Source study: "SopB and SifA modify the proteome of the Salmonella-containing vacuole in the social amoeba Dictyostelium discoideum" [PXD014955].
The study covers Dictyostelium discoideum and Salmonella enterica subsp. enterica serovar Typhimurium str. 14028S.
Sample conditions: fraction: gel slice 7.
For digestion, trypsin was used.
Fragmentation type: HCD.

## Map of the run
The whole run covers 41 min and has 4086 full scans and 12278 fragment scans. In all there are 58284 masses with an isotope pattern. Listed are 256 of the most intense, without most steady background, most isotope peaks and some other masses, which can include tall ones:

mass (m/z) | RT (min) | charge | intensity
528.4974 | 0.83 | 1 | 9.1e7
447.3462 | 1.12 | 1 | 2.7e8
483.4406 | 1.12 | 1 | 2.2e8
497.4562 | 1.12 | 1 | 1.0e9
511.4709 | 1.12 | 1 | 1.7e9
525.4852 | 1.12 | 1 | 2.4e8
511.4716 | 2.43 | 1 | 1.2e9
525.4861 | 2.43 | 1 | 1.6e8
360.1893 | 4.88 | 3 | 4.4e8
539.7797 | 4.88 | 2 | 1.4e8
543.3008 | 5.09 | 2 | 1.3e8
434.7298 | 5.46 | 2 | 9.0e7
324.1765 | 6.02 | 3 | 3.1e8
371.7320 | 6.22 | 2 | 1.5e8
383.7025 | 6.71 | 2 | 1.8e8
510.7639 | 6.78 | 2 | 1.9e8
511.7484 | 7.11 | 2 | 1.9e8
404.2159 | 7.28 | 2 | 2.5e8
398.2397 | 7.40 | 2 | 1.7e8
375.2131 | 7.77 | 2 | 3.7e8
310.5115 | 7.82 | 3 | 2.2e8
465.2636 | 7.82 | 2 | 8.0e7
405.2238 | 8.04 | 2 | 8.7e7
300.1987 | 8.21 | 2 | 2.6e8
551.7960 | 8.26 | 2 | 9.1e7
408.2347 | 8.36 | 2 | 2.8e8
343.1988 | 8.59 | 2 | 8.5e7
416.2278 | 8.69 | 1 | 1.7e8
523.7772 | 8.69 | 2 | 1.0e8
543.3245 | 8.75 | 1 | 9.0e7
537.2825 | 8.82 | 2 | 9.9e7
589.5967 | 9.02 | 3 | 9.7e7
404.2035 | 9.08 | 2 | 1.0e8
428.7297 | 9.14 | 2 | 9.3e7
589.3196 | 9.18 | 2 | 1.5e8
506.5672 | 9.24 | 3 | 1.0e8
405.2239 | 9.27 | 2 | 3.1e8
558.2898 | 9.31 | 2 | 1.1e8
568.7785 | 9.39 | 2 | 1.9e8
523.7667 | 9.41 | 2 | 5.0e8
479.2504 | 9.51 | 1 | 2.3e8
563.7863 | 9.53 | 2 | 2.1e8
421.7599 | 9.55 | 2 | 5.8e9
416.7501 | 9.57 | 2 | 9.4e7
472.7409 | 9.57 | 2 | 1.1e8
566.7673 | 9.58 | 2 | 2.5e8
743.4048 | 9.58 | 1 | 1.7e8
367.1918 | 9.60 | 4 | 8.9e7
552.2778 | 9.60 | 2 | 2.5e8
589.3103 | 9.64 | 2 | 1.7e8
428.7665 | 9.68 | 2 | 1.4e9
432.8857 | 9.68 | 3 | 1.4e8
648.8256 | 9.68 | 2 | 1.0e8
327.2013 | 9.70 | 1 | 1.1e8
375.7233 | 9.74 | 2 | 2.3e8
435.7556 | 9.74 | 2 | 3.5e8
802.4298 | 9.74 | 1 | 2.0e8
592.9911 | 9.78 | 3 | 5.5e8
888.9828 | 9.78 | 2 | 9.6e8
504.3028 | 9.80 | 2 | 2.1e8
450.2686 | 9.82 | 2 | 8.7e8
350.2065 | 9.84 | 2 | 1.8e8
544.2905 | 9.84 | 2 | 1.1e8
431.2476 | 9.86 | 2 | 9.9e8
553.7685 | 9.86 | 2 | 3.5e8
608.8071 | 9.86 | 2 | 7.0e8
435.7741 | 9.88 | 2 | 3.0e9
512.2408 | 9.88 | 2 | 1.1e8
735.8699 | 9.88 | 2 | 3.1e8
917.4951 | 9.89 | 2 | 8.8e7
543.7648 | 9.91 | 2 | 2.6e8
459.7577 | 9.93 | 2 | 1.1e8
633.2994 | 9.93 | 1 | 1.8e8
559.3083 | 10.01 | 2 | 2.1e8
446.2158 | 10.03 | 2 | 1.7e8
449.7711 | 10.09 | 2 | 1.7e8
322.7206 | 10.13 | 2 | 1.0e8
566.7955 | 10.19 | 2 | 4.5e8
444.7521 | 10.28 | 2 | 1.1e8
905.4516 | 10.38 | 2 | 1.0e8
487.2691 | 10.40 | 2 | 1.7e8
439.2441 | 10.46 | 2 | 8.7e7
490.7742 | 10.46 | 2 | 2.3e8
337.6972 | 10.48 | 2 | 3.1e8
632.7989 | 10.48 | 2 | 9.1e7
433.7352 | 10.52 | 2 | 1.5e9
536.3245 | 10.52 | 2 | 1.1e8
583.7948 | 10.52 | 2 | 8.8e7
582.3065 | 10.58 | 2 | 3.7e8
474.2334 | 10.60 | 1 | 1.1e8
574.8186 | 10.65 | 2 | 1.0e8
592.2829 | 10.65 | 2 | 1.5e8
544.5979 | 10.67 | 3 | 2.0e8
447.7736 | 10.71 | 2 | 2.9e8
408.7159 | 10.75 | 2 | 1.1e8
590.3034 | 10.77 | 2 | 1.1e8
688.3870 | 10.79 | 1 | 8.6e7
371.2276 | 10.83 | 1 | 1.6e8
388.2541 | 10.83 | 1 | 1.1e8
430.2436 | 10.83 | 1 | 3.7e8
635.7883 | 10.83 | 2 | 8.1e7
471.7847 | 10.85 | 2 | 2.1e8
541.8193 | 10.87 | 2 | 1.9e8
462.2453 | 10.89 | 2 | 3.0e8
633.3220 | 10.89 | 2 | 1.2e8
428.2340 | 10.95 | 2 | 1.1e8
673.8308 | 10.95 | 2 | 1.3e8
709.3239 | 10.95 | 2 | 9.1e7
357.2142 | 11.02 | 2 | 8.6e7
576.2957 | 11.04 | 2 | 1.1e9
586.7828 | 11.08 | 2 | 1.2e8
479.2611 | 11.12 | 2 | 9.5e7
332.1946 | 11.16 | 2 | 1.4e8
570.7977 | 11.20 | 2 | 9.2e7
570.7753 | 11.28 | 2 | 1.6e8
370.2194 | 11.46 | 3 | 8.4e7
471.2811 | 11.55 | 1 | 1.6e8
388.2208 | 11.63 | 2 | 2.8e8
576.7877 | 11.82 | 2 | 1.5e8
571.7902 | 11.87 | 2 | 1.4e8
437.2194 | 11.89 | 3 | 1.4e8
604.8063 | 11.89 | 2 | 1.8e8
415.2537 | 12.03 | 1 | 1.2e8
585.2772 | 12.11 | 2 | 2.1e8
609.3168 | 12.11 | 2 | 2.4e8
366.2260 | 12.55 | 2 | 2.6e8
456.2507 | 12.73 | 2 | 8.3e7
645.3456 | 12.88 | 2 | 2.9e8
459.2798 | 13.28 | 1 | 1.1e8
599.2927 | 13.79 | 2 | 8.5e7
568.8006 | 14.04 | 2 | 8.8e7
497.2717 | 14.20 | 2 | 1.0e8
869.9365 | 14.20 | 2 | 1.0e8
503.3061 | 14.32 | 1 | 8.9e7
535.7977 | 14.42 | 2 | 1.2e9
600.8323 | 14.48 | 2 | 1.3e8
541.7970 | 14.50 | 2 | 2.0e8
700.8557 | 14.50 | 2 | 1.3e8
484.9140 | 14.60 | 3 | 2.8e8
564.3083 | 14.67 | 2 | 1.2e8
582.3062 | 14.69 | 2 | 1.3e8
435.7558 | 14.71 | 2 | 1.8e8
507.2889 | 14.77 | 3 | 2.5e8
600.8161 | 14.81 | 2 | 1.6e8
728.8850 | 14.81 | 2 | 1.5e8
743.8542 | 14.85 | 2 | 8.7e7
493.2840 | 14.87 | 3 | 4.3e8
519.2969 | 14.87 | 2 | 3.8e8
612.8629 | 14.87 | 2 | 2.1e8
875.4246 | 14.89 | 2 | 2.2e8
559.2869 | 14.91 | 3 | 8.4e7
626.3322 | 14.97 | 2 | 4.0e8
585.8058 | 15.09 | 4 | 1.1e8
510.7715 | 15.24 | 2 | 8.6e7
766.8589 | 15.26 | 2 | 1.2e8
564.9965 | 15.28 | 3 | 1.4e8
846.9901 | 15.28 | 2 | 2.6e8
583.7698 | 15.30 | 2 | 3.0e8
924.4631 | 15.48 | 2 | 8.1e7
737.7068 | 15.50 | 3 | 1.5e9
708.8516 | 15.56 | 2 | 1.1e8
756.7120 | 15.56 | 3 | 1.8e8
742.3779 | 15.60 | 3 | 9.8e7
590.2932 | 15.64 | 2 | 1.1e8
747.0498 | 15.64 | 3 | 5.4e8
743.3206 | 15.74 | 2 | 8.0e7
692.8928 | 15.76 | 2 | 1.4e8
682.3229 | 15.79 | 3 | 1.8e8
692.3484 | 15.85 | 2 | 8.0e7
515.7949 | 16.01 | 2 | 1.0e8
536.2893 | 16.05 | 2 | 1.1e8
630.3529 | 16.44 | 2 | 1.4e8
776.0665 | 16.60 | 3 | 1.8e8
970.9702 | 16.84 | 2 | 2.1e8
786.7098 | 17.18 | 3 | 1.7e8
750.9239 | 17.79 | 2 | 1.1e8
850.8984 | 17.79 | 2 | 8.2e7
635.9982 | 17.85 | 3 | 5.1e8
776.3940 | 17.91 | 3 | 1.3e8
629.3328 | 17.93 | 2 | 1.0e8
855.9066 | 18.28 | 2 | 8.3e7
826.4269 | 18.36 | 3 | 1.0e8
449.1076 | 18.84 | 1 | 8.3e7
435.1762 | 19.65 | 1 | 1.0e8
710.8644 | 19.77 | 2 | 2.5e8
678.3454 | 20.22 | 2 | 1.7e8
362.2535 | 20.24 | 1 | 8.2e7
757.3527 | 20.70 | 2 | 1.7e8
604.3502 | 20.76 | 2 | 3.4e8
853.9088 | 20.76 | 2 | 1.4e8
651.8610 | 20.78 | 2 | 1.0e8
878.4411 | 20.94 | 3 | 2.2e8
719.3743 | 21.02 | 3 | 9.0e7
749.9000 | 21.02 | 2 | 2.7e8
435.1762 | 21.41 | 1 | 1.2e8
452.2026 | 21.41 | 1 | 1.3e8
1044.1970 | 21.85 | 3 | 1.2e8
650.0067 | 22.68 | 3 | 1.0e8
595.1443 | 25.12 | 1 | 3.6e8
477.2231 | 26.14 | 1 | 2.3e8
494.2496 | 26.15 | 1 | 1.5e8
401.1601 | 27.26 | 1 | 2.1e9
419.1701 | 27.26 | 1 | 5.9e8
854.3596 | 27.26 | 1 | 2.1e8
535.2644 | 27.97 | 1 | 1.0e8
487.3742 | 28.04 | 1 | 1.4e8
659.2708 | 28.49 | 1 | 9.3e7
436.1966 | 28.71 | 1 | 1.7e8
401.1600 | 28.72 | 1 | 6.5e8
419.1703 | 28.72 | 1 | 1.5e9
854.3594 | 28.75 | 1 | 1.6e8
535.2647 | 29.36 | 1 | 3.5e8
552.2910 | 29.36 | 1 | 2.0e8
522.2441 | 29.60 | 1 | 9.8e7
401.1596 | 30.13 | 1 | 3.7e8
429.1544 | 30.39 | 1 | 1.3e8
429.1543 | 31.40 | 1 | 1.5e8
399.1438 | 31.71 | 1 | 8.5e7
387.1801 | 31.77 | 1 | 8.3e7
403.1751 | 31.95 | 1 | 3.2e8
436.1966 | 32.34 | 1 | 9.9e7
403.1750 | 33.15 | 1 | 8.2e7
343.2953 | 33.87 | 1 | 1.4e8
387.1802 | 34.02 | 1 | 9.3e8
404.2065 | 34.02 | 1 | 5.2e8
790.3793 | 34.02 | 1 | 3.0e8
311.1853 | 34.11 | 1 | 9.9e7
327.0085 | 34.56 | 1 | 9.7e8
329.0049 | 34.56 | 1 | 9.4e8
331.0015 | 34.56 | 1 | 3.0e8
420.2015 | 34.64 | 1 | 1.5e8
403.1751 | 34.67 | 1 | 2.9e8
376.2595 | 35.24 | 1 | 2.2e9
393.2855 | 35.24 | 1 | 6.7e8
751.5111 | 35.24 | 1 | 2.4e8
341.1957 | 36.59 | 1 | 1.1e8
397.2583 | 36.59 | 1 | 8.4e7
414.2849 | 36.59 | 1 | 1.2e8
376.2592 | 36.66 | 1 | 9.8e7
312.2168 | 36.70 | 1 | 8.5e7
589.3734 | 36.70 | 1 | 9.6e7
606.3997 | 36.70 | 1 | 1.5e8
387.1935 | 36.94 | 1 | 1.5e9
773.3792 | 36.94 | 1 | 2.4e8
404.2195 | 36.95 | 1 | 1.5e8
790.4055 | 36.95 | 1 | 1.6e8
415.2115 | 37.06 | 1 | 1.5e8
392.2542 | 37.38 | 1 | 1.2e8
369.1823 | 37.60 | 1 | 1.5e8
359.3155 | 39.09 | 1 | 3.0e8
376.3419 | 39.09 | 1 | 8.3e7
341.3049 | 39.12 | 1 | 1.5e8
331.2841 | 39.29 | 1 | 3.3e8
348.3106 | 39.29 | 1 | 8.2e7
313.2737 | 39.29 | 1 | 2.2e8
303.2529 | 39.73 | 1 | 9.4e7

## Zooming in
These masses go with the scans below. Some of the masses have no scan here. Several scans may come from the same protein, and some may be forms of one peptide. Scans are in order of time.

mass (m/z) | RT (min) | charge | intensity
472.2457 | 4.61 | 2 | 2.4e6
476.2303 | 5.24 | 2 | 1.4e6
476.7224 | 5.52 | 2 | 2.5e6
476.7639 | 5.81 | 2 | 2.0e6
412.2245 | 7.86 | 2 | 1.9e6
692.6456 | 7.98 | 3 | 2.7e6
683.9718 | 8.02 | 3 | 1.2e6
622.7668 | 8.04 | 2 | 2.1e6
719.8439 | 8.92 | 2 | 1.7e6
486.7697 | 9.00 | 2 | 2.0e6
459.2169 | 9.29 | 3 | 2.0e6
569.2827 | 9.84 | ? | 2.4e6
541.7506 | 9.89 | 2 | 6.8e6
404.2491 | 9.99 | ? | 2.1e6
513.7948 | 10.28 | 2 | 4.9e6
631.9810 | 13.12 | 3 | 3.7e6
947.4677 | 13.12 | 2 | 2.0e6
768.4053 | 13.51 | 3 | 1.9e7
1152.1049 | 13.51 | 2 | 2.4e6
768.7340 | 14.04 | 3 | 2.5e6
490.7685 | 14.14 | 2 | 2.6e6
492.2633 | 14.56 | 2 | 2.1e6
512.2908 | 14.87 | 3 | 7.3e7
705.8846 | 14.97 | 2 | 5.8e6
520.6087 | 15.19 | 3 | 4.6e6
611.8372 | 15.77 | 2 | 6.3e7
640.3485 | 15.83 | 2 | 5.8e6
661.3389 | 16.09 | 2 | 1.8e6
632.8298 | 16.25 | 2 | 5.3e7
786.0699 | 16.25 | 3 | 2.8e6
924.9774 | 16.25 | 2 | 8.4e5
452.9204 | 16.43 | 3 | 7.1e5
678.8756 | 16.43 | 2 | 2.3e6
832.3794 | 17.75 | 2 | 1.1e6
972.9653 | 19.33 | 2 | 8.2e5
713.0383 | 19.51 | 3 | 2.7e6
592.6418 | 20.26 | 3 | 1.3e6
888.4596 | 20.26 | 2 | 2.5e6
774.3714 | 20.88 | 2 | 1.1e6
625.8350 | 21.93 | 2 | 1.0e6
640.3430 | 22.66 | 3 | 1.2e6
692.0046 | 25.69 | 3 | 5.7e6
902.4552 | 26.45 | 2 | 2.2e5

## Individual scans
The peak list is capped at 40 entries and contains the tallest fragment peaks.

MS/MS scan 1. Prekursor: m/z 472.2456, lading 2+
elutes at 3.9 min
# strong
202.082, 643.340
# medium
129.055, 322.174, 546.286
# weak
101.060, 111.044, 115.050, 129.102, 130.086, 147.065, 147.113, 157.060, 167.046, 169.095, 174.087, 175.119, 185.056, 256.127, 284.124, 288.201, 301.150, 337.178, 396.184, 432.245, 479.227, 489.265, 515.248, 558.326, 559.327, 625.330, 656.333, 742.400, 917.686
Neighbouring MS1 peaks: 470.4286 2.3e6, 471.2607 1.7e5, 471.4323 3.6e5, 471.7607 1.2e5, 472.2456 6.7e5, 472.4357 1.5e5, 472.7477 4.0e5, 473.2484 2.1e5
Peptide matches: {"SNVPGGPSTK": "secure"}
Peaks accounted for: internal GG 115.05, y1-H2O 129.10, y1-NH3 130.09, y1 147.11, a2 174.09, b2-NH3 185.06, b2 202.08, b3-NH3 284.12, b3 301.15, y7++ 322.17, internal PGGPS 396.18, y4 432.25, y5 489.27, y6 546.29, y7-H2O 625.33, y7 643.34, y8 742.40

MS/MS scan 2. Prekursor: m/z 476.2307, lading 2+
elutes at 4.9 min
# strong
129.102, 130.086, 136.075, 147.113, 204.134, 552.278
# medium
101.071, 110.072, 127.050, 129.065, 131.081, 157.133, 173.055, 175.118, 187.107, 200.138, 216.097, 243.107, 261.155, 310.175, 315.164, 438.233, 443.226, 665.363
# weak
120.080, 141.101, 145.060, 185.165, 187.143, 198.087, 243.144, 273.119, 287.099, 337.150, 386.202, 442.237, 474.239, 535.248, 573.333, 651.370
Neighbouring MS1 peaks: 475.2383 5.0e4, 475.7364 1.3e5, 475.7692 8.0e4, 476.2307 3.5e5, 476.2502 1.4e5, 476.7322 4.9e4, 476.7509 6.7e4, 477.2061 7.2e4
Peptide matches: {"GDNINGAYK": "secure"}
Peaks accounted for: internal GA-CO 101.07, internal GA 129.07, y1-H2O 129.10, y1-NH3 130.09, immonium Y 136.08, a2 145.06, y1 147.11, b2 173.06, internal NGA 243.11, b3 287.10, y2 310.18, y4 438.23, y5-NH3 535.25, y5 552.28, y6 665.36

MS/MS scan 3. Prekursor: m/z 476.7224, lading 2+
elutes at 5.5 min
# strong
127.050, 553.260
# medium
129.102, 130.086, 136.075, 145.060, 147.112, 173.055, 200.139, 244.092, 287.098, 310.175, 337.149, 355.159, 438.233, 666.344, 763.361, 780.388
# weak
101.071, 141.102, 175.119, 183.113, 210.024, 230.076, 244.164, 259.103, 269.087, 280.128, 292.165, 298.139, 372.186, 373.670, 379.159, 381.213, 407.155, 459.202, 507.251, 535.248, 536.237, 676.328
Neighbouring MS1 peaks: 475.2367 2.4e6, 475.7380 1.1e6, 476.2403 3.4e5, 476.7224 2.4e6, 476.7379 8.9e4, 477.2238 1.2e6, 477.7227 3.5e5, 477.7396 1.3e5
Relative to scan 2, this peptide measures about 0.98 Da heavier. Shared peaks include that scan's b2, b3, y1, y2 and y4. Moved by the same mass: scan 2's y5 to 553.26, y6 to 666.34.
Peptide matches: {"GDNIN[Deamidated]GAYK": "secure"}
Peaks accounted for: y1-H2O 129.10, y1-NH3 130.09, immonium Y 136.08, a2 145.06, y1 147.11, b2 173.06, internal DN 230.08, internal N[Deamidated]GA 244.09, a3 259.10, b3-H2O 269.09, b3 287.10, y2-H2O 292.17, y2 310.18, y3 381.21, internal N[Deamidated]GAY 407.16, y4 438.23, y5-NH3 536.24, y5 553.26, y6 666.34, y7-NH3 763.36, y7 780.39

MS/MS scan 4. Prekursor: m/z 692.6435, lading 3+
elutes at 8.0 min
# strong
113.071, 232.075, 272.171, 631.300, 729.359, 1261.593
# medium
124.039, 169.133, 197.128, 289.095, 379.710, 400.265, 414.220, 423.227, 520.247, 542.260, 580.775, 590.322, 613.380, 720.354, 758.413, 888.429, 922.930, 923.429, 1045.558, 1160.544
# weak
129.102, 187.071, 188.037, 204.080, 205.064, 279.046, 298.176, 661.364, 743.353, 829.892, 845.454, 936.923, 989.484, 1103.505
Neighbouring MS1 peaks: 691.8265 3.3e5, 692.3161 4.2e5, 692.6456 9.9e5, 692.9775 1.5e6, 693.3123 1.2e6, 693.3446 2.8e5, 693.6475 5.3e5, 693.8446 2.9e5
Peptide matches: {"[Carbamyl]-GMGESNPVTGNTC[Carbamidomethyl]DNVKPR": "favoured"}
Peaks accounted for: internal PV-CO 169.13, internal GE 187.07, internal PV 197.13, a2 204.08, b2 232.08, y2 272.17, b3 289.10, internal PVT 298.18, y3 400.27, y10++ 580.78, y5 613.38, y11++ 631.30, y13-H2O++ 720.35, y13++ 729.36, y15++ 829.89, y7 888.43, y17++ 922.93, y17++ isotope 923.43, y8 989.48, y10 1160.54, y11 1261.59

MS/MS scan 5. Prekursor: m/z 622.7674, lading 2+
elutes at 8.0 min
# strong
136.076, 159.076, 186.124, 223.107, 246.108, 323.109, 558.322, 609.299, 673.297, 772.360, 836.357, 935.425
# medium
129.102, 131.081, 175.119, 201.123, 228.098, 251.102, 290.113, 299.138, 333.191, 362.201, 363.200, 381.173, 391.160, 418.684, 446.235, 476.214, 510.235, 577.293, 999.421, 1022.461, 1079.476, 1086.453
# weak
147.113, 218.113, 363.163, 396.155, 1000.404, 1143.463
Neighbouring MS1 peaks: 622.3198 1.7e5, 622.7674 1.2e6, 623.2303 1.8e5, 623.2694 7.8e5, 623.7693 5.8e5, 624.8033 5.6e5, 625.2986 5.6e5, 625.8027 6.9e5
Peptide matches: {"TGSYYYM[Oxidation]STR": "secure"}
Peaks accounted for: a2 131.08, immonium Y 136.08, b2 159.08, y1 175.12, a3 218.11, internal SY-CO 223.11, b3-H2O 228.10, b3 246.11, internal SY 251.10, y3 363.20, b4-H2O 391.16, y6++ 418.68, y4-CH4SO 446.24, y4 510.24, y5-CH4SO 609.30, y5 673.30, y6-CH4SO 772.36, y6 836.36, y7-CH4SO 935.43, y7 999.42, y8-CH4SO 1022.46, y9-CH4SO 1079.48, y8 1086.45, y9 1143.46

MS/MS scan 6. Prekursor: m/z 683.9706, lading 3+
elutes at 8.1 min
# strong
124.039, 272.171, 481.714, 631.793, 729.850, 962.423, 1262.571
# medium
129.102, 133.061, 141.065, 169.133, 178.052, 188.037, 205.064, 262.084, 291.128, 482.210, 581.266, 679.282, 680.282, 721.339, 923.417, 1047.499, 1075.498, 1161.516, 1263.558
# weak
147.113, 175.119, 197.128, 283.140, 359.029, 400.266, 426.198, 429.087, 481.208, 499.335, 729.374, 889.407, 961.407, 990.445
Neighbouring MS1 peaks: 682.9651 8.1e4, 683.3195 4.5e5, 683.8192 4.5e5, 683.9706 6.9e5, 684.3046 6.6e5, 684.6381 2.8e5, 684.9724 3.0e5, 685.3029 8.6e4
Peptide matches: {"GM[Oxidation]GESNPVTGNTC[Carbamidomethyl]DN[Deamidated]VKPR": "probable"}
Peaks accounted for: b2-CH4SO 141.07, internal PV-CO 169.13, y1 175.12, internal PV 197.13, b2 205.06, b3 262.08, y2 272.17, y3 400.27, y4 499.34, y10++ 581.27, y11++ 631.79, y13-NH3++ 721.34, y6 729.37, y13++ 729.85, y7 889.41, y17++ 923.42, y8 990.45, y10 1161.52, y11 1262.57

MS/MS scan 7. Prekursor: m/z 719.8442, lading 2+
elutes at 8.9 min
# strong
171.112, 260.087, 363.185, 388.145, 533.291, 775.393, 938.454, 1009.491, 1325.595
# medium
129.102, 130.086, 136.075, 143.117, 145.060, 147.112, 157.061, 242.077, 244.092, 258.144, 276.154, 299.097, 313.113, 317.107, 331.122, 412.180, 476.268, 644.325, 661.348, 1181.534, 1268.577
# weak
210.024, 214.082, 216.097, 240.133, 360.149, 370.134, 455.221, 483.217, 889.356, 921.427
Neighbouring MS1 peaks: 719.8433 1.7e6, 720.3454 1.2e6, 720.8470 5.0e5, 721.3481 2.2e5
Peptide matches: {"IGSD[Carbamidomethyl]AYNQGLSEK": "probable"}
Peaks accounted for: y1-H2O 129.10, y1-NH3 130.09, immonium Y 136.08, a2 143.12, internal GS 145.06, y1 147.11, b2 171.11, internal D[Carbamidomethyl]A-CO 216.10, b3-H2O 240.13, internal SD[Carbamidomethyl]-H2O 242.08, internal D[Carbamidomethyl]A 244.09, b3 258.14, internal SD[Carbamidomethyl] 260.09, y2 276.15, internal GSD[Carbamidomethyl]-H2O 299.10, internal SD[Carbamidomethyl]A-H2O 313.11, internal GSD[Carbamidomethyl] 317.11, internal SD[Carbamidomethyl]A 331.12, y3 363.19, internal GSD[Carbamidomethyl]A 388.15, b4-H2O 412.18, y4 476.27, b5-H2O 483.22, y5 533.29, y6-NH3 644.33, y6 661.35, y7 775.39, b8-NH3 889.36, y8-NH3 921.43, y8 938.45, y9 1009.49, y10 1181.53, y11 1268.58, y12 1325.60

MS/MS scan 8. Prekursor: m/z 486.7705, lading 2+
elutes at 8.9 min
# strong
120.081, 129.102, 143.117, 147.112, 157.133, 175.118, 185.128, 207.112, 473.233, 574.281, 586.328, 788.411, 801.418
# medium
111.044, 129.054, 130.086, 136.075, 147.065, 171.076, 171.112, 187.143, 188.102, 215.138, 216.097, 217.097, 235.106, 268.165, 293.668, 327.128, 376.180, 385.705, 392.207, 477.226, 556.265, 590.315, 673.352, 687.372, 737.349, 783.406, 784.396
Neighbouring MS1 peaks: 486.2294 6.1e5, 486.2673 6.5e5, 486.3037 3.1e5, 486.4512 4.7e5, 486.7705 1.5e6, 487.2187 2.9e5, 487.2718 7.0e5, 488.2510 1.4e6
Peptide matches: {"ALTLTPNDK": "secure"}
Peaks accounted for: y1-H2O 129.10, y1-NH3 130.09, y1 147.11, a2 157.13, b2 185.13, b3-H2O 268.17, internal PND 327.13, y3 376.18, y7-H2O++ 385.71, y4 473.23, y5-H2O 556.27, y5 574.28, y7 788.41

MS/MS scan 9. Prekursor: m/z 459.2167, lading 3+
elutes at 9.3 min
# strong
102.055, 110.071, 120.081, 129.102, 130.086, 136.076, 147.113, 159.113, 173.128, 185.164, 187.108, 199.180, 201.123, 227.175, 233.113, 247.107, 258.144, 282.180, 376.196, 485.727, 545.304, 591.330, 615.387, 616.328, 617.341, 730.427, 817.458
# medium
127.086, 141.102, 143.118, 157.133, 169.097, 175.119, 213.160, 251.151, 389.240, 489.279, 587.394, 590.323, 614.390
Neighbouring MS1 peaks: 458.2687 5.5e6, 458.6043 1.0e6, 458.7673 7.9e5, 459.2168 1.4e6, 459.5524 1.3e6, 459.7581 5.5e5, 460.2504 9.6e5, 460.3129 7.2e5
Peptide matches: {"EYIHAEEDLEK": "favoured"}
Peaks accounted for: a1 102.06, immonium H 110.07, y1-H2O 129.10, y1-NH3 130.09, immonium Y 136.08, y1 147.11, y2-H2O 258.14, y3 389.24, y8++ 485.73

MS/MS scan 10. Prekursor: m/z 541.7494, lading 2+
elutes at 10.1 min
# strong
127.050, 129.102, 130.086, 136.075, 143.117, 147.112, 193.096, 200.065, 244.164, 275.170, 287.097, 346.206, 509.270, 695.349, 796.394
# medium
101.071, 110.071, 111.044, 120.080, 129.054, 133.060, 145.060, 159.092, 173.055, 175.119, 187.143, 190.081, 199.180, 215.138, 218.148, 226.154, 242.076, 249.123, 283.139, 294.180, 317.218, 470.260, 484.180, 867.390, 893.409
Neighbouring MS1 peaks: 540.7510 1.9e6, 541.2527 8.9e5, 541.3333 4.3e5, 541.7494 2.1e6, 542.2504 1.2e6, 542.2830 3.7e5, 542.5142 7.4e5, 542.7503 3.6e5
Peptide matches: {"[Carbamidomethyl]-DNTWYAGAK": "favoured", "D[Carbamidomethyl]NTWYAGAK": "outside chance"}
Peaks accounted for (first sequence): y1-H2O 129.10, y1-NH3 130.09, immonium Y 136.08, a1 145.06, y1 147.11, immonium W 159.09, b1 173.06, y2 218.15, y3 275.17, b2 287.10, y4 346.21, y5 509.27, y6 695.35, y7 796.39, y8-NH3 893.41

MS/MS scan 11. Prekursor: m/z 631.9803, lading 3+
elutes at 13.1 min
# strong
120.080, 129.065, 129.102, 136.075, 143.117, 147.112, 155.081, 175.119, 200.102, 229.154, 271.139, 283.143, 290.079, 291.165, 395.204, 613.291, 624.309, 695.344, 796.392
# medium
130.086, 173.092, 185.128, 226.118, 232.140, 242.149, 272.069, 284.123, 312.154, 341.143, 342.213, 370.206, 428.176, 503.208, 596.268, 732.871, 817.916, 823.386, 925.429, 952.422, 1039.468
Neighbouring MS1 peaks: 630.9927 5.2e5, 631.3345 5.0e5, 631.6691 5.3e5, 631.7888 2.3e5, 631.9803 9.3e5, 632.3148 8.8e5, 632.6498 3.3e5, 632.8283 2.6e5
Peptide matches: {"GAAAVALAETNETATQYGR": "secure"}
Peaks accounted for: b2 129.07, immonium Y 136.08, internal TA-H2O 155.08, internal TA 173.09, y1 175.12, internal AL 185.13, b3 200.10, y2 232.14, internal AAV 242.15, b4 271.14, a5 342.21, b5 370.21, y3 395.20, y5 624.31, y6 695.34, y7 796.39, y8 925.43, y9 1039.47

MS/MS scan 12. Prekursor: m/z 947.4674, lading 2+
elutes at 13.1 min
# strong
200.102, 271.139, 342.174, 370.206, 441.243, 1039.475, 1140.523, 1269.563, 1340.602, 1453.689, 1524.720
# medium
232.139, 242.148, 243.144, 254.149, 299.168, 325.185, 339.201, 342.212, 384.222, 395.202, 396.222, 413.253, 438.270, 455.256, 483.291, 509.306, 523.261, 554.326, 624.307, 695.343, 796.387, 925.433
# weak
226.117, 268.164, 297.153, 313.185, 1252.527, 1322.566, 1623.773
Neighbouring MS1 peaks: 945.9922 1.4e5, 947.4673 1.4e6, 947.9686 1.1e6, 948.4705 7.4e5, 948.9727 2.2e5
Same neutral mass as scan 11, at another charge and at about the same time. Recurring here: that scan's b5, y2, y3, y5, y6, y7, y8 and y9.
Peptide matches: {"GAAAVALAETNETATQYGR": "secure"}
Peaks accounted for: b3 200.10, y2 232.14, internal AAV 242.15, a4 243.14, b4 271.14, internal AAAV 313.19, a5 342.21, b5 370.21, y3 395.20, b6 441.24, y4 523.26, b7 554.33, y5 624.31, y6 695.34, y7 796.39, y8 925.43, y9 1039.48, y10 1140.52, y11-NH3 1252.53, y11 1269.56, y12 1340.60, y13 1453.69, y14 1524.72

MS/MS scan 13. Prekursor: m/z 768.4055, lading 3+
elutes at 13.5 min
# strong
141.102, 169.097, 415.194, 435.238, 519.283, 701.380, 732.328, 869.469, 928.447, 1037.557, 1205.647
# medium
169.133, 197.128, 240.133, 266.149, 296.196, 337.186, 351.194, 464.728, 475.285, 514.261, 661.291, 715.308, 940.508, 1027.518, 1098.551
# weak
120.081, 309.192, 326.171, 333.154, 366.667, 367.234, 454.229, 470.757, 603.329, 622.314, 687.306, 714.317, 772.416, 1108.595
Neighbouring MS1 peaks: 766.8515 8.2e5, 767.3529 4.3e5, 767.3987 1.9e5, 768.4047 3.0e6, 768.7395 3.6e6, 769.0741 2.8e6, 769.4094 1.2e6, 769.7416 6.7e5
Peptide matches: {"FGQQEAAPVVAPAPAPAPEVQTK": "secure"}
Peaks accounted for: immonium F 120.08, internal AP-CO 141.10, internal AP 169.10, internal PV-CO 169.13, internal PV 197.13, internal AAP 240.13, internal PAP 266.15, internal PVV 296.20, internal PEV 326.17, b3 333.15, internal APAP 337.19, y6++ 351.19, internal APVV 367.23, y8++ 435.24, internal PEVQ 454.23, y9++ 470.76, y4 475.29, y10++ 519.28, y12++ 603.33, internal PAPEVQ 622.31, b6 661.29, y6 701.38, b7-H2O 714.32, b7-NH3 715.31, b7 732.33, y7 772.42, y8 869.47, b9 928.45, y9 940.51, b10 1027.52, y10 1037.56, b11 1098.55, y11 1108.60, y12 1205.65

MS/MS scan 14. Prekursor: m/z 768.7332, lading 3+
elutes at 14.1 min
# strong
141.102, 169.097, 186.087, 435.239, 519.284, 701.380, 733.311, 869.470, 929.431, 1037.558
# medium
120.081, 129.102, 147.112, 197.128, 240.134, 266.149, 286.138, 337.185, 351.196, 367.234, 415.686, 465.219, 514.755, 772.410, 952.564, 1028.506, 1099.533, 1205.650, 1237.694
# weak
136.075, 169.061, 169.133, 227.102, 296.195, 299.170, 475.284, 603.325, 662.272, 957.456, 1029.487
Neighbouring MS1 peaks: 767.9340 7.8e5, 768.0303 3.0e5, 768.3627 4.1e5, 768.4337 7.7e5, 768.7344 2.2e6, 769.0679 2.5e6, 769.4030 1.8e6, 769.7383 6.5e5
Compared with scan 13, the neutral mass is about 0.98 Da heavier. Shared peaks include scan 13's y6++, y7, y8, y8++, y10, y10++, y12 and y12++. Moved by the same mass: scan 13's b6 to 662.27, b7 to 733.31, b9 to 929.43, b10 to 1028.51, b11 to 1099.53.
Peptide matches: {"FGQQ[Deamidated]EAAPVVAPAPAPAPEVQTK": "uncertain", "FGQ[Deamidated]QEAAPVVAPAPAPAPEVQTK": "uncertain"}
Peaks accounted for (first sequence): immonium F 120.08, y1-H2O 129.10, internal AP-CO 141.10, y1 147.11, internal AP 169.10, internal PV-CO 169.13, internal GQ 186.09, internal PV 197.13, internal PE 227.10, internal AAP 240.13, internal PAP 266.15, internal PVV 296.20, internal APAP 337.19, y6++ 351.20, internal APVV 367.23, y8++ 435.24, y4 475.28, y10++ 519.28, y12++ 603.33, b6 662.27, y6 701.38, b7 733.31, y7 772.41, y8 869.47, b9 929.43, b10 1028.51, y10 1037.56, b11 1099.53, y12 1205.65

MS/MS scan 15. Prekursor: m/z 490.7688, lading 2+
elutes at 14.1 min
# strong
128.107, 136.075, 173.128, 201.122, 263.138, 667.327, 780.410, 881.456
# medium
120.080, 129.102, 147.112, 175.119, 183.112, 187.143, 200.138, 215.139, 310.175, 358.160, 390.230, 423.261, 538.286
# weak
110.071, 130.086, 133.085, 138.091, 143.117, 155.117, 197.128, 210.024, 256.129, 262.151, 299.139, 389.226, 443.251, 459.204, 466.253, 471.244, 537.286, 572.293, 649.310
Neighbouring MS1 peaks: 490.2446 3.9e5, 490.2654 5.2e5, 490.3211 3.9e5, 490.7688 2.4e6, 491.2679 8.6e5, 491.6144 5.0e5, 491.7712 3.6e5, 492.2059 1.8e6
Peptide matches: {"VTLEDLYK": "secure"}
Peaks accounted for: y1-H2O 129.10, y1-NH3 130.09, immonium Y 136.08, y1 147.11, a2 173.13, b2-H2O 183.11, internal TL-CO 187.14, internal TL-H2O 197.13, b2 201.12, internal TL 215.14, y2 310.18, internal LED 358.16, y3 423.26, b4 443.25, internal TLED 459.20, internal LEDL 471.24, y4 538.29, y5-H2O 649.31, y5 667.33, y6 780.41, y7 881.46

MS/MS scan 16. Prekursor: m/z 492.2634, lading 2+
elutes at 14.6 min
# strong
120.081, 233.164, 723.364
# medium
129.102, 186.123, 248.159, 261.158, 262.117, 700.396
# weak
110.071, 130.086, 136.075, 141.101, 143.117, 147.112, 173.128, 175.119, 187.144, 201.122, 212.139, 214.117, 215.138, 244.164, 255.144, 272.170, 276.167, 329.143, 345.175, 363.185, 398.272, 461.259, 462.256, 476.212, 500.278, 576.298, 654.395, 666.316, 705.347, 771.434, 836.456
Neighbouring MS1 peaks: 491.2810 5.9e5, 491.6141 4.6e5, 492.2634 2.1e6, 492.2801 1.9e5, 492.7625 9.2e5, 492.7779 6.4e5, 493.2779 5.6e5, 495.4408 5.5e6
Peptide matches: {"FLFNVDTK": "secure"}
Peaks accounted for: immonium F 120.08, y1-H2O 129.10, y1-NH3 130.09, y1 147.11, internal NV-CO 186.12, internal NV 214.12, a2 233.16, y2 248.16, b2 261.16, internal FN 262.12, internal NVD 329.14, y3-H2O 345.18, y3 363.19, y4 462.26, internal FNVD 476.21, y5 576.30, y6-H2O 705.35, y6 723.36, y7 836.46

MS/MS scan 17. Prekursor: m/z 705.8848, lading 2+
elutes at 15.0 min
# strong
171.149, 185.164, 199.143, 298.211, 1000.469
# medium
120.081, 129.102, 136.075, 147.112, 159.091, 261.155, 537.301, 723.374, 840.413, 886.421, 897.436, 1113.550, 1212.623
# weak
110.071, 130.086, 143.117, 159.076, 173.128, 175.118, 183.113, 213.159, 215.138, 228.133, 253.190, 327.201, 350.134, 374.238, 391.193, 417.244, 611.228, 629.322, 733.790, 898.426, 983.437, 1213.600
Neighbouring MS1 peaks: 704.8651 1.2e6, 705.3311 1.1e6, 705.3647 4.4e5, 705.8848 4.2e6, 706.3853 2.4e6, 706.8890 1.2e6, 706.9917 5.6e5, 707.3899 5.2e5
Peptide matches: {"VVVINYGEYINK": "secure"}
Peaks accounted for: y1-H2O 129.10, y1-NH3 130.09, immonium Y 136.08, y1 147.11, a2 171.15, internal VI-CO 185.16, b2 199.14, internal VI 213.16, internal IN 228.13, y2 261.16, b3 298.21, internal VIN 327.20, internal YGE 350.13, y3 374.24, internal INY 391.19, y4 537.30, y7 886.42, y8-NH3 983.44, y8 1000.47, y9 1113.55, y10 1212.62

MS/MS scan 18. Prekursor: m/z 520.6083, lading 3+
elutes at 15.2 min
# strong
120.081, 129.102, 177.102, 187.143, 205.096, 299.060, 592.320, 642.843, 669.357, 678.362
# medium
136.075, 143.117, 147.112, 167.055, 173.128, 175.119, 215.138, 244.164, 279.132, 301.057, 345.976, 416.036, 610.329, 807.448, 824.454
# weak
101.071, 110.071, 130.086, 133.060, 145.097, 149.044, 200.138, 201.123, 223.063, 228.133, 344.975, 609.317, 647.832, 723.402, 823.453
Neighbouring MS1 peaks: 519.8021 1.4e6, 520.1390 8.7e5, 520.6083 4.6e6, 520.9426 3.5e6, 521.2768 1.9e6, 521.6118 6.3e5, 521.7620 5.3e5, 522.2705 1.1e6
Peptide matches: {"GFATGYRPQFFIR": "probable"}
Peaks accounted for: immonium Q 101.07, immonium F 120.08, immonium Y 136.08, y1 175.12, a2 177.10, b2 205.10, y9++ 592.32, y10++ 642.84, y11-H2O++ 669.36, y11++ 678.36, y6 807.45

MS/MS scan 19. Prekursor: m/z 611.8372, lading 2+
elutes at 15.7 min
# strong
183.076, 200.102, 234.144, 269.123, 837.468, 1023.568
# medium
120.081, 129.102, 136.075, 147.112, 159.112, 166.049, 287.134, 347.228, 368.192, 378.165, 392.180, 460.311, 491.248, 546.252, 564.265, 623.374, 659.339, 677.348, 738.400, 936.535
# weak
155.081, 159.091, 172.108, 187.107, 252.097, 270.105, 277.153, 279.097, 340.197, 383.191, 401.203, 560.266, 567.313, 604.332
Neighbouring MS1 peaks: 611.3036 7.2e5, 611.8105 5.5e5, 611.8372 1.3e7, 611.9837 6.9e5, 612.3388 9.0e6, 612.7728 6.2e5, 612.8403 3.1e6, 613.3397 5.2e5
Peptide matches: {"AQSVVDYLISK": "secure"}
Peaks accounted for: y1-H2O 129.10, immonium Y 136.08, y1 147.11, internal SV-CO 159.11, a2 172.11, b2-NH3 183.08, internal SV 187.11, b2 200.10, y2 234.14, b3-H2O 269.12, b3-NH3 270.11, internal YL 277.15, internal DY 279.10, b3 287.13, y3 347.23, b4-H2O 368.19, internal VDY 378.17, internal DYL 392.18, internal SVVD 401.20, y4 460.31, internal VDYL 491.25, y10-H2O++ 567.31, y5 623.37, y6 738.40, y7 837.47, y8 936.54, y9 1023.57

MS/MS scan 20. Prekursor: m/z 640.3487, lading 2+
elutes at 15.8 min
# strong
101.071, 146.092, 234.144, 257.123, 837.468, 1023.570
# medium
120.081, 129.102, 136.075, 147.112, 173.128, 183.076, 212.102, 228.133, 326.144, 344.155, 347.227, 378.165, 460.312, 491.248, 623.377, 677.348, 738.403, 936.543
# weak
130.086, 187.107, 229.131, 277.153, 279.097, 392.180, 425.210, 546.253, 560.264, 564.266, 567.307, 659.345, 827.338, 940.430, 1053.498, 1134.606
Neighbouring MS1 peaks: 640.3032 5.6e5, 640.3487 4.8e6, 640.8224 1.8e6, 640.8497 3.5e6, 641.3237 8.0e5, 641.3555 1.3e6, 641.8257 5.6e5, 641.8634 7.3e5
Compared with scan 19, the neutral mass is about 57.02 Da heavier. Recurring here: scan 19's y2, y3, y4, y5, y6, y7, y8 and y9. Moved by the same mass: scan 19's b2 to 257.12, b3 to 344.16.
Peptide matches: {"[Carbamidomethyl]-AQSVVDYLISK": "favoured"}
Peaks accounted for: a1 101.07, y1-H2O 129.10, y1-NH3 130.09, immonium Y 136.08, y1 147.11, internal SV 187.11, a2 229.13, y2 234.14, b2 257.12, internal YL 277.15, internal DY 279.10, b3-H2O 326.14, b3 344.16, y3 347.23, internal VDY 378.17, internal DYL 392.18, b4-H2O 425.21, y4 460.31, internal VDYL 491.25, y10-H2O++ 567.31, y5 623.38, y6 738.40, y7 837.47, y8 936.54, y9 1023.57, y10-NH3 1134.61

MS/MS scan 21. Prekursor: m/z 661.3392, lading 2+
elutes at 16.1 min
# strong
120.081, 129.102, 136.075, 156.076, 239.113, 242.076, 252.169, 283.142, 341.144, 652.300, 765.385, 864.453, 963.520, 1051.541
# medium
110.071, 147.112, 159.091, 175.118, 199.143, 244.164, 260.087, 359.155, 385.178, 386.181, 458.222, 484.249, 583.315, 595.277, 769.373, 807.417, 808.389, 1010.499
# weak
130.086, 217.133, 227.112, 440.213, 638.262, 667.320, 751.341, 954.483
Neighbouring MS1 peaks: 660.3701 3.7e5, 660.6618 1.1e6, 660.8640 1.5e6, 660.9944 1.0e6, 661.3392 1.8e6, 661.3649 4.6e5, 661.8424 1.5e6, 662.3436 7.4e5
Peptide matches: {"DGSVVVLGFTD[Carbamidomethyl]R": "favoured"}
Peaks accounted for: immonium F 120.08, y1 175.12, internal VV 199.14, b3-H2O 242.08, b3 260.09, b4-H2O 341.14, b4 359.16, b5-H2O 440.21, b5 458.22, y4 595.28, y5 652.30, y6 765.39, y7 864.45, y8 963.52

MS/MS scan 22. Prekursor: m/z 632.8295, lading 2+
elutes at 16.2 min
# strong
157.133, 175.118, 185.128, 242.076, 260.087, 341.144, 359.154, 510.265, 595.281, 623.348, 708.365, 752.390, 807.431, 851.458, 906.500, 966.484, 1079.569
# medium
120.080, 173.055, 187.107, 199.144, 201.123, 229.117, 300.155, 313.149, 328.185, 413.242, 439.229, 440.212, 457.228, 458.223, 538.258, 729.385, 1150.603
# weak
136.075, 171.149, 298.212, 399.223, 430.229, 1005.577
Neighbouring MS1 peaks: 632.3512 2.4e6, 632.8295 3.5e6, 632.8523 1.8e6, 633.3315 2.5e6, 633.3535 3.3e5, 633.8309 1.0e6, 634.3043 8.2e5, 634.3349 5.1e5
Peptide matches: {"DGSVVVLGFTDR": "secure"}
Peaks accounted for: immonium F 120.08, internal VV-CO 171.15, b2 173.06, y1 175.12, internal SV 187.11, internal VV 199.14, b3-H2O 242.08, b3 260.09, internal VVV 298.21, b4-H2O 341.14, b4 359.15, a5 430.23, b5-H2O 440.21, b5 458.22, y4 538.26, y5 595.28, y6 708.37, y7 807.43, y8 906.50, y9 1005.58

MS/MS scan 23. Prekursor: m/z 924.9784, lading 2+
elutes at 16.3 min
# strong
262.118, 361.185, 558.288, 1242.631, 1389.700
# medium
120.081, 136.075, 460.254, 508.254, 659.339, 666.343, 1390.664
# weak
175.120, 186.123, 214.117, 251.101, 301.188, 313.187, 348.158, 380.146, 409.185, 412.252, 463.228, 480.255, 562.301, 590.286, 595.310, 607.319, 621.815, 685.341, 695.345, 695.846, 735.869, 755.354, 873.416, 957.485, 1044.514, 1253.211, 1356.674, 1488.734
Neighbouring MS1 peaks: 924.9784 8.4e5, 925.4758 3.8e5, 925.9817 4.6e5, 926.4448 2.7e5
Peptide matches: {"FNVVFPTSGQITPENAK": "secure"}
Peaks accounted for: immonium F 120.08, internal NV-CO 186.12, internal NV 214.12, b2 262.12, internal NVV 313.19, b3 361.19, b4 460.25, y5 558.29, b5-NH3 590.29, b5 607.32, y12++ 621.82, y6 659.34, y13++ 695.35, y13++ isotope 695.85, y14-H2O++ 735.87, y9 957.49, y10 1044.51, y12 1242.63, y13 1389.70

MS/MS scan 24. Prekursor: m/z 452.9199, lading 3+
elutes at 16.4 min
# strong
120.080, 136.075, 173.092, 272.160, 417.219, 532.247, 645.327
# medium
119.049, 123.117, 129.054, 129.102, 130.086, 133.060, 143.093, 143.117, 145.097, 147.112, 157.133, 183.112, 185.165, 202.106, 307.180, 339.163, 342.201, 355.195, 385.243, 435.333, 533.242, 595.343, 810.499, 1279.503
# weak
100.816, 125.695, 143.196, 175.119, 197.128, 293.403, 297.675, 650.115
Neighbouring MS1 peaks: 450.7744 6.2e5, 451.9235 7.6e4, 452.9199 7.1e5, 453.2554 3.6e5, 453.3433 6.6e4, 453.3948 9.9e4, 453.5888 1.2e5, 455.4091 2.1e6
Peptide matches: {"TAVIIDVLDQNR": "secure"}
Peaks accounted for: a2 145.10, b2 173.09, y1 175.12, b3 272.16, internal IID 342.20, b4 385.24, y3 417.22, y4 532.25, b6-H2O 595.34, y5 645.33

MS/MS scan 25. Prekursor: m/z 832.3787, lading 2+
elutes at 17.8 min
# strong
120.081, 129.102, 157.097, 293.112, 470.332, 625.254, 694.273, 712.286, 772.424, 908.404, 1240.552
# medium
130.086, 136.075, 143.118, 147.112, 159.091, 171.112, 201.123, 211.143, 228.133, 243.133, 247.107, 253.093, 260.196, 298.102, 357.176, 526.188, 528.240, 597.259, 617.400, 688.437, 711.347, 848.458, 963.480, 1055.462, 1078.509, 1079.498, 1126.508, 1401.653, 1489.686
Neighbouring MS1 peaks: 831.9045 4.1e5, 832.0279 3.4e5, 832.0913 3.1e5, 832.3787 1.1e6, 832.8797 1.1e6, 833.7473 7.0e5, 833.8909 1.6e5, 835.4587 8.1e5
Peptide matches: {"DHDTGVSPVFAGGIEY": "probable"}
Peaks accounted for: immonium F 120.08, immonium Y 136.08, internal GGI 228.13, b2 253.09, y2-H2O 293.11, internal GGIE 357.18, b5 526.19, b10++ 528.24, a6 597.26, b6 625.25, b7-H2O 694.27, b7 712.29, b9 908.40, b10 1055.46, b11 1126.51, b13 1240.55

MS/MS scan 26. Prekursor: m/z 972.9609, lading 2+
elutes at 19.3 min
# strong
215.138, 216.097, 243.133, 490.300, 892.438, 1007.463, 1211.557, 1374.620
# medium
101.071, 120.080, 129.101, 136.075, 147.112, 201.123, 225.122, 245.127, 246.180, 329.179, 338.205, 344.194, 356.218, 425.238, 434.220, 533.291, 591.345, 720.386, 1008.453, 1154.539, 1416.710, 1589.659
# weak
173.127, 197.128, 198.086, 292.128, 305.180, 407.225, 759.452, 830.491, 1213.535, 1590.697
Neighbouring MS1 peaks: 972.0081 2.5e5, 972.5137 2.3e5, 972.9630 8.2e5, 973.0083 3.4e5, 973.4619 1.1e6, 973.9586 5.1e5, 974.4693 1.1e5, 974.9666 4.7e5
Peptide matches: {"ELLSQYGFN[Deamidated]GDETPFVK": "secure"}
Peaks accounted for: immonium Q 101.07, immonium F 120.08, y1-H2O 129.10, immonium Y 136.08, y1 147.11, internal LS-CO 173.13, internal SQ-H2O 198.09, internal LS 201.12, a2 215.14, internal SQ 216.10, b2-H2O 225.12, b2 243.13, internal PF 245.13, y2 246.18, internal QY 292.13, internal LSQ 329.18, b3-H2O 338.21, internal PFV 344.19, b3 356.22, b4-H2O 425.24, y4 490.30, y5 591.35, y6 720.39, y8 892.44, y9 1007.46, y10 1154.54, y11 1211.56, y12 1374.62

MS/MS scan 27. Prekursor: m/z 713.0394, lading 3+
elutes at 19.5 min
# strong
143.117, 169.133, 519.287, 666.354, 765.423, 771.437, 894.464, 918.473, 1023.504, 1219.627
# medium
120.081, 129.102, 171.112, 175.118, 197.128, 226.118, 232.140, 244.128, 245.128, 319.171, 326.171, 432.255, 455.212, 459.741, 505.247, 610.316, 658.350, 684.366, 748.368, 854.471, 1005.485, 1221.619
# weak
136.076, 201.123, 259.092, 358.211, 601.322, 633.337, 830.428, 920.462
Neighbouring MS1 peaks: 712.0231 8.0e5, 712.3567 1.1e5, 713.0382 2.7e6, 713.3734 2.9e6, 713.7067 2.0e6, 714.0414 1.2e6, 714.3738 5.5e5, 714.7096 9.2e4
Peptide matches: {"AVDKPFLM[Oxidation]PVEEVFSISGR": "secure"}
Peaks accounted for: immonium F 120.08, a2 143.12, internal PV-CO 169.13, b2 171.11, y1 175.12, internal PV 197.13, internal SI 201.12, y2 232.14, internal DK 244.13, internal PF 245.13, internal EE 259.09, y3 319.17, internal PVE 326.17, internal PFL 358.21, y4 432.26, internal PVEE 455.21, b8++ 459.74, internal PFLM[Oxidation] 505.25, y5 519.29, y11++ 610.32, b6 658.35, y6 666.35, y7 765.42, b7 771.44, b8-CH4SO 854.47, y8 894.46, b8 918.47, y9 1023.50, y11 1219.63

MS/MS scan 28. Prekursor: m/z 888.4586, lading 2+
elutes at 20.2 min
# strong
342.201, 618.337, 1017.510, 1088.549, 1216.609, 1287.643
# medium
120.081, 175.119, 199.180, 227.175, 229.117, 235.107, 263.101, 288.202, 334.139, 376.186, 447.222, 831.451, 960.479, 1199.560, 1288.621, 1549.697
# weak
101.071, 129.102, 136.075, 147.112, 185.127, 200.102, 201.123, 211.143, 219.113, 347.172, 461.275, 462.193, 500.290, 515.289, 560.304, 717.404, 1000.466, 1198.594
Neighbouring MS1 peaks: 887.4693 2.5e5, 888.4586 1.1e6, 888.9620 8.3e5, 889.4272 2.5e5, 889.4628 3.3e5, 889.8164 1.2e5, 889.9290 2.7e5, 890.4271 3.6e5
Peptide matches: {"LLDFAQAGENVGC[Carbamidomethyl]LLR": "secure"}
Peaks accounted for: immonium Q 101.07, immonium F 120.08, y1 175.12, a2 199.18, internal AQ 200.10, internal LD-CO 201.12, internal FA 219.11, b2 227.18, internal LD 229.12, internal DF-CO 235.11, internal DF 263.10, y2 288.20, internal DFA 334.14, b3 342.20, internal FAQ 347.17, internal LDF 376.19, internal LDFA 447.22, internal DFAQ 462.19, b5 560.30, y5 618.34, y6 717.40, y7 831.45, y9 1017.51, y10 1088.55, y11 1216.61, y12 1287.64

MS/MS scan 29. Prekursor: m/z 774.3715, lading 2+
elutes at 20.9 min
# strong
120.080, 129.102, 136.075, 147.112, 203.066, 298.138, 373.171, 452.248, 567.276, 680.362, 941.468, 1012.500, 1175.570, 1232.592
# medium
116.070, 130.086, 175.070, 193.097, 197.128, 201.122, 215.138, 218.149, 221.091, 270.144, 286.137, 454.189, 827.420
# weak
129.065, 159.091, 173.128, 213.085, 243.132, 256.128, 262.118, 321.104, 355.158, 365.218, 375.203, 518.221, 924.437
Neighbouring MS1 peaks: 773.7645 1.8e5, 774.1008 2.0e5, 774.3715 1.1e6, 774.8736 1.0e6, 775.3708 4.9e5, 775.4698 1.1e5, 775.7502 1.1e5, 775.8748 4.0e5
Peptide matches: {"DSIGYANFIDSFAK": "secure"}
Peaks accounted for: immonium F 120.08, y1-H2O 129.10, y1-NH3 130.09, immonium Y 136.08, y1 147.11, a2 175.07, internal GY-CO 193.10, y2-NH3 201.12, b2 203.07, y2 218.15, internal GY 221.09, internal NF 262.12, b3-H2O 298.14, b4-H2O 355.16, y3 365.22, b4 373.17, internal NFI 375.20, y4 452.25, b5-H2O 518.22, y5 567.28, y6 680.36, y7 827.42, y8-NH3 924.44, y8 941.47, y9 1012.50, y10 1175.57, y11 1232.59

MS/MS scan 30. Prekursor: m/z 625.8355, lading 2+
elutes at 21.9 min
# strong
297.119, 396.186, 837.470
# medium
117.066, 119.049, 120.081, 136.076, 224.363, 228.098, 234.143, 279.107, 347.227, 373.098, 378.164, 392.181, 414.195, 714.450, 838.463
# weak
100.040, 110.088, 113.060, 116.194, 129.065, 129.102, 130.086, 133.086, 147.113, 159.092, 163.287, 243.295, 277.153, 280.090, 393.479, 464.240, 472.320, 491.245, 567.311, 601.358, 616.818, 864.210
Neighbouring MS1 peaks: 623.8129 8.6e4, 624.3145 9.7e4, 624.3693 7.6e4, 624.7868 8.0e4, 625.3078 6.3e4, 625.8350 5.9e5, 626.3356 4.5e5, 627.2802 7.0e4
Against scan 19, this peptide measures about 28.00 Da heavier. Shared peaks include that scan's y1, y2, y3 and y7. Shifted by that mass: scan 19's b2 to 228.10.
Peptide matches: {"[Formyl]-AQSVVDYLISK": "probable"}
Peaks accounted for: b1 100.04, y1-H2O 129.10, y1-NH3 130.09, immonium Y 136.08, y1 147.11, b2 228.10, y2 234.14, internal YL 277.15, b3-H2O 297.12, y3 347.23, internal VDY 378.16, internal DYL 392.18, b4-H2O 396.19, b4 414.20, y10-H2O++ 567.31, prec-H2O++ 616.82, y7 837.47

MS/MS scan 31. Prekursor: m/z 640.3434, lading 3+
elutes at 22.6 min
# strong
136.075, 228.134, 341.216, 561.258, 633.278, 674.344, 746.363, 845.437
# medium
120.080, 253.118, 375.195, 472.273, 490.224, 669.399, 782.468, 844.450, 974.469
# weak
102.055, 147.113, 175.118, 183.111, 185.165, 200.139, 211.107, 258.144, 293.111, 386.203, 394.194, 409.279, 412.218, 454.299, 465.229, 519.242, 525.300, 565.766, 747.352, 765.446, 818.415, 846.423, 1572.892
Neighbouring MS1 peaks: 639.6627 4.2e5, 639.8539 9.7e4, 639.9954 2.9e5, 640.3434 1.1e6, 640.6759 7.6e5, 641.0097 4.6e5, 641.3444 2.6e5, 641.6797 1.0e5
Peptide matches: {"INLITNIYEVINDEQK": "secure"}
Peaks accounted for: immonium E 102.06, immonium Y 136.08, y1 147.11, a2 200.14, b2-NH3 211.11, b2 228.13, y2-NH3 258.14, internal YE 293.11, b3 341.22, y3-H2O 386.20, b4 454.30, y4 519.24, y5 633.28, b6 669.40, y6 746.36, b7-NH3 765.45, b7 782.47, y7 845.44, y8 974.47

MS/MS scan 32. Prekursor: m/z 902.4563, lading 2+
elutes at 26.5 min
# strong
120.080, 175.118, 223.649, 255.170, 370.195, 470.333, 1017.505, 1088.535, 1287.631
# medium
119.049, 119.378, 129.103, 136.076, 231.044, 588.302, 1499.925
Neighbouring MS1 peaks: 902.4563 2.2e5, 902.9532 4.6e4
Peptide matches: {"[Formyl]-LLDFAQAGENVGC[Carbamidomethyl]LLR": "outside chance"}
Peaks accounted for: immonium F 120.08, y1 175.12, b2 255.17, b3 370.20, b5 588.30, y9 1017.51, y10 1088.54, y12 1287.63

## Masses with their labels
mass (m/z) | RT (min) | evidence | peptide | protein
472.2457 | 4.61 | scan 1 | SNVPGGPSTK | ompA
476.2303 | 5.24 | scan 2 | GDNINGAYK | ompA
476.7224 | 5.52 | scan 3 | GDNIN[Deamidated]GAYK | ompA
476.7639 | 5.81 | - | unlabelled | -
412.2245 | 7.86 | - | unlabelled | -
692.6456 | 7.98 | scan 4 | [Carbamyl]-GMGESNPVTGNTC[Carbamidomethyl]DNVKPR (uncertain) | ompA, if the peptide is right
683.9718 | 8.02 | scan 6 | GM[Oxidation]GESNPVTGNTC[Carbamidomethyl]DN[Deamidated]VKPR | ompA
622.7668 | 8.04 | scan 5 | TGSYYYM[Oxidation]STR | DD3-3
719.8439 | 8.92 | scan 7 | IGSD[Carbamidomethyl]AYNQGLSEK | ompA
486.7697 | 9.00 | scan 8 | ALTLTPNDK | Uncharacterized protein (Q54MN4)
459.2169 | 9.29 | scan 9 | EYIHAEEDLEK (uncertain) | Uncharacterized protein (Q54MN4), if the peptide is right
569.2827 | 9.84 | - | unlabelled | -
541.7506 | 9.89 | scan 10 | [Carbamidomethyl]-DNTWYAGAK (site uncertain) | ompA
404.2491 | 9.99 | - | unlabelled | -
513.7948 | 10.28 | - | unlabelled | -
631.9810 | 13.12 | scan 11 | GAAAVALAETNETATQYGR | tufm
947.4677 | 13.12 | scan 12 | GAAAVALAETNETATQYGR | tufm
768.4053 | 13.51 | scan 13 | FGQQEAAPVVAPAPAPAPEVQTK | ompA
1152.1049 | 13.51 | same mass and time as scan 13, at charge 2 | FGQQEAAPVVAPAPAPAPEVQTK | ompA
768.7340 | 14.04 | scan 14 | FGQQ[Deamidated]EAAPVVAPAPAPAPEVQTK (site uncertain) | ompA
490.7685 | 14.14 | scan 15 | VTLEDLYK | ddj1
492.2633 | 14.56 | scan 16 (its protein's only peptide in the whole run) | FLFNVDTK | yipf1 (rests on one peptide)
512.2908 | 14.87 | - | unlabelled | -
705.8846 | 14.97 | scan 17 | VVVINYGEYINK | rpl14
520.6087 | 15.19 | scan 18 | GFATGYRPQFFIR | tufm
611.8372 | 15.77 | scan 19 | AQSVVDYLISK | ompA
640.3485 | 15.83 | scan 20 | [Carbamidomethyl]-AQSVVDYLISK (uncertain) | ompA, if the peptide is right
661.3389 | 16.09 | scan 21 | DGSVVVLGFTD[Carbamidomethyl]R (uncertain) | ompA, if the peptide is right
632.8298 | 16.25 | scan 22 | DGSVVVLGFTDR | ompA
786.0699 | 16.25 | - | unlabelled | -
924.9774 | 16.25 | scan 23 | FNVVFPTSGQITPENAK | ddj1
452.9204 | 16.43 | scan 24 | TAVIIDVLDQNR | rpl14
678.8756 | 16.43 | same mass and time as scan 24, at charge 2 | TAVIIDVLDQNR | rpl14
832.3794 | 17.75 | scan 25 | DHDTGVSPVFAGGIEY | ompA
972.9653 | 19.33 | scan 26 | ELLSQYGFN[Deamidated]GDETPFVK | tufm
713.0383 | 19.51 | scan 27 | AVDKPFLM[Oxidation]PVEEVFSISGR | tufm
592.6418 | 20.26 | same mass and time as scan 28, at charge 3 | LLDFAQAGENVGC[Carbamidomethyl]LLR | tufm
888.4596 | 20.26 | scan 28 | LLDFAQAGENVGC[Carbamidomethyl]LLR | tufm
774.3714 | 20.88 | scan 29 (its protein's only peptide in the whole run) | DSIGYANFIDSFAK | GH18 domain-containing protein (Q54BU3) (rests on one peptide)
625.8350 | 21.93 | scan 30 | [Formyl]-AQSVVDYLISK | ompA
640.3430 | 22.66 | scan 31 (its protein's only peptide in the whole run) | INLITNIYEVINDEQK | DUF155 domain-containing protein (Q54JK6) (rests on one peptide)
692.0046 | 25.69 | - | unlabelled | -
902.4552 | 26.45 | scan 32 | [Formyl]-LLDFAQAGENVGC[Carbamidomethyl]LLR (only a guess) | tufm, if the peptide is right

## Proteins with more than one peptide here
- Scans 1, 2, 3, 6, 7, 10, 13, 14, 19, 22, 25 and 30: 9 peptides of Outer membrane protein A (ompA, P02936, Salmonella typhimurium). These scans cover residues 25-33, 86-94, 129-154, 195-217, 256-280, 282-292 and 303-321 of its 350 residues. Scans 4, 20 and 21 may belong here too.
- Scans 11, 12, 18, 26, 27 and 28: 5 peptides of Elongation factor Tu, mitochondrial (tufm, Q54HB2). These scans cover residues 181-216, 236-254, 295-310 and 352-364 of its 424 residues. Scan 32 may belong here too.
- Scans 15 and 23: 2 peptides of Heat shock protein (ddj1, Q54VQ1). These scans cover residues 119-126 and 332-348 of its 411 residues.
- Scans 17 and 24: 2 peptides of Large ribosomal subunit protein eL14 (rpl14, Q54Z09). These scans cover residues 14-37 of its 157 residues.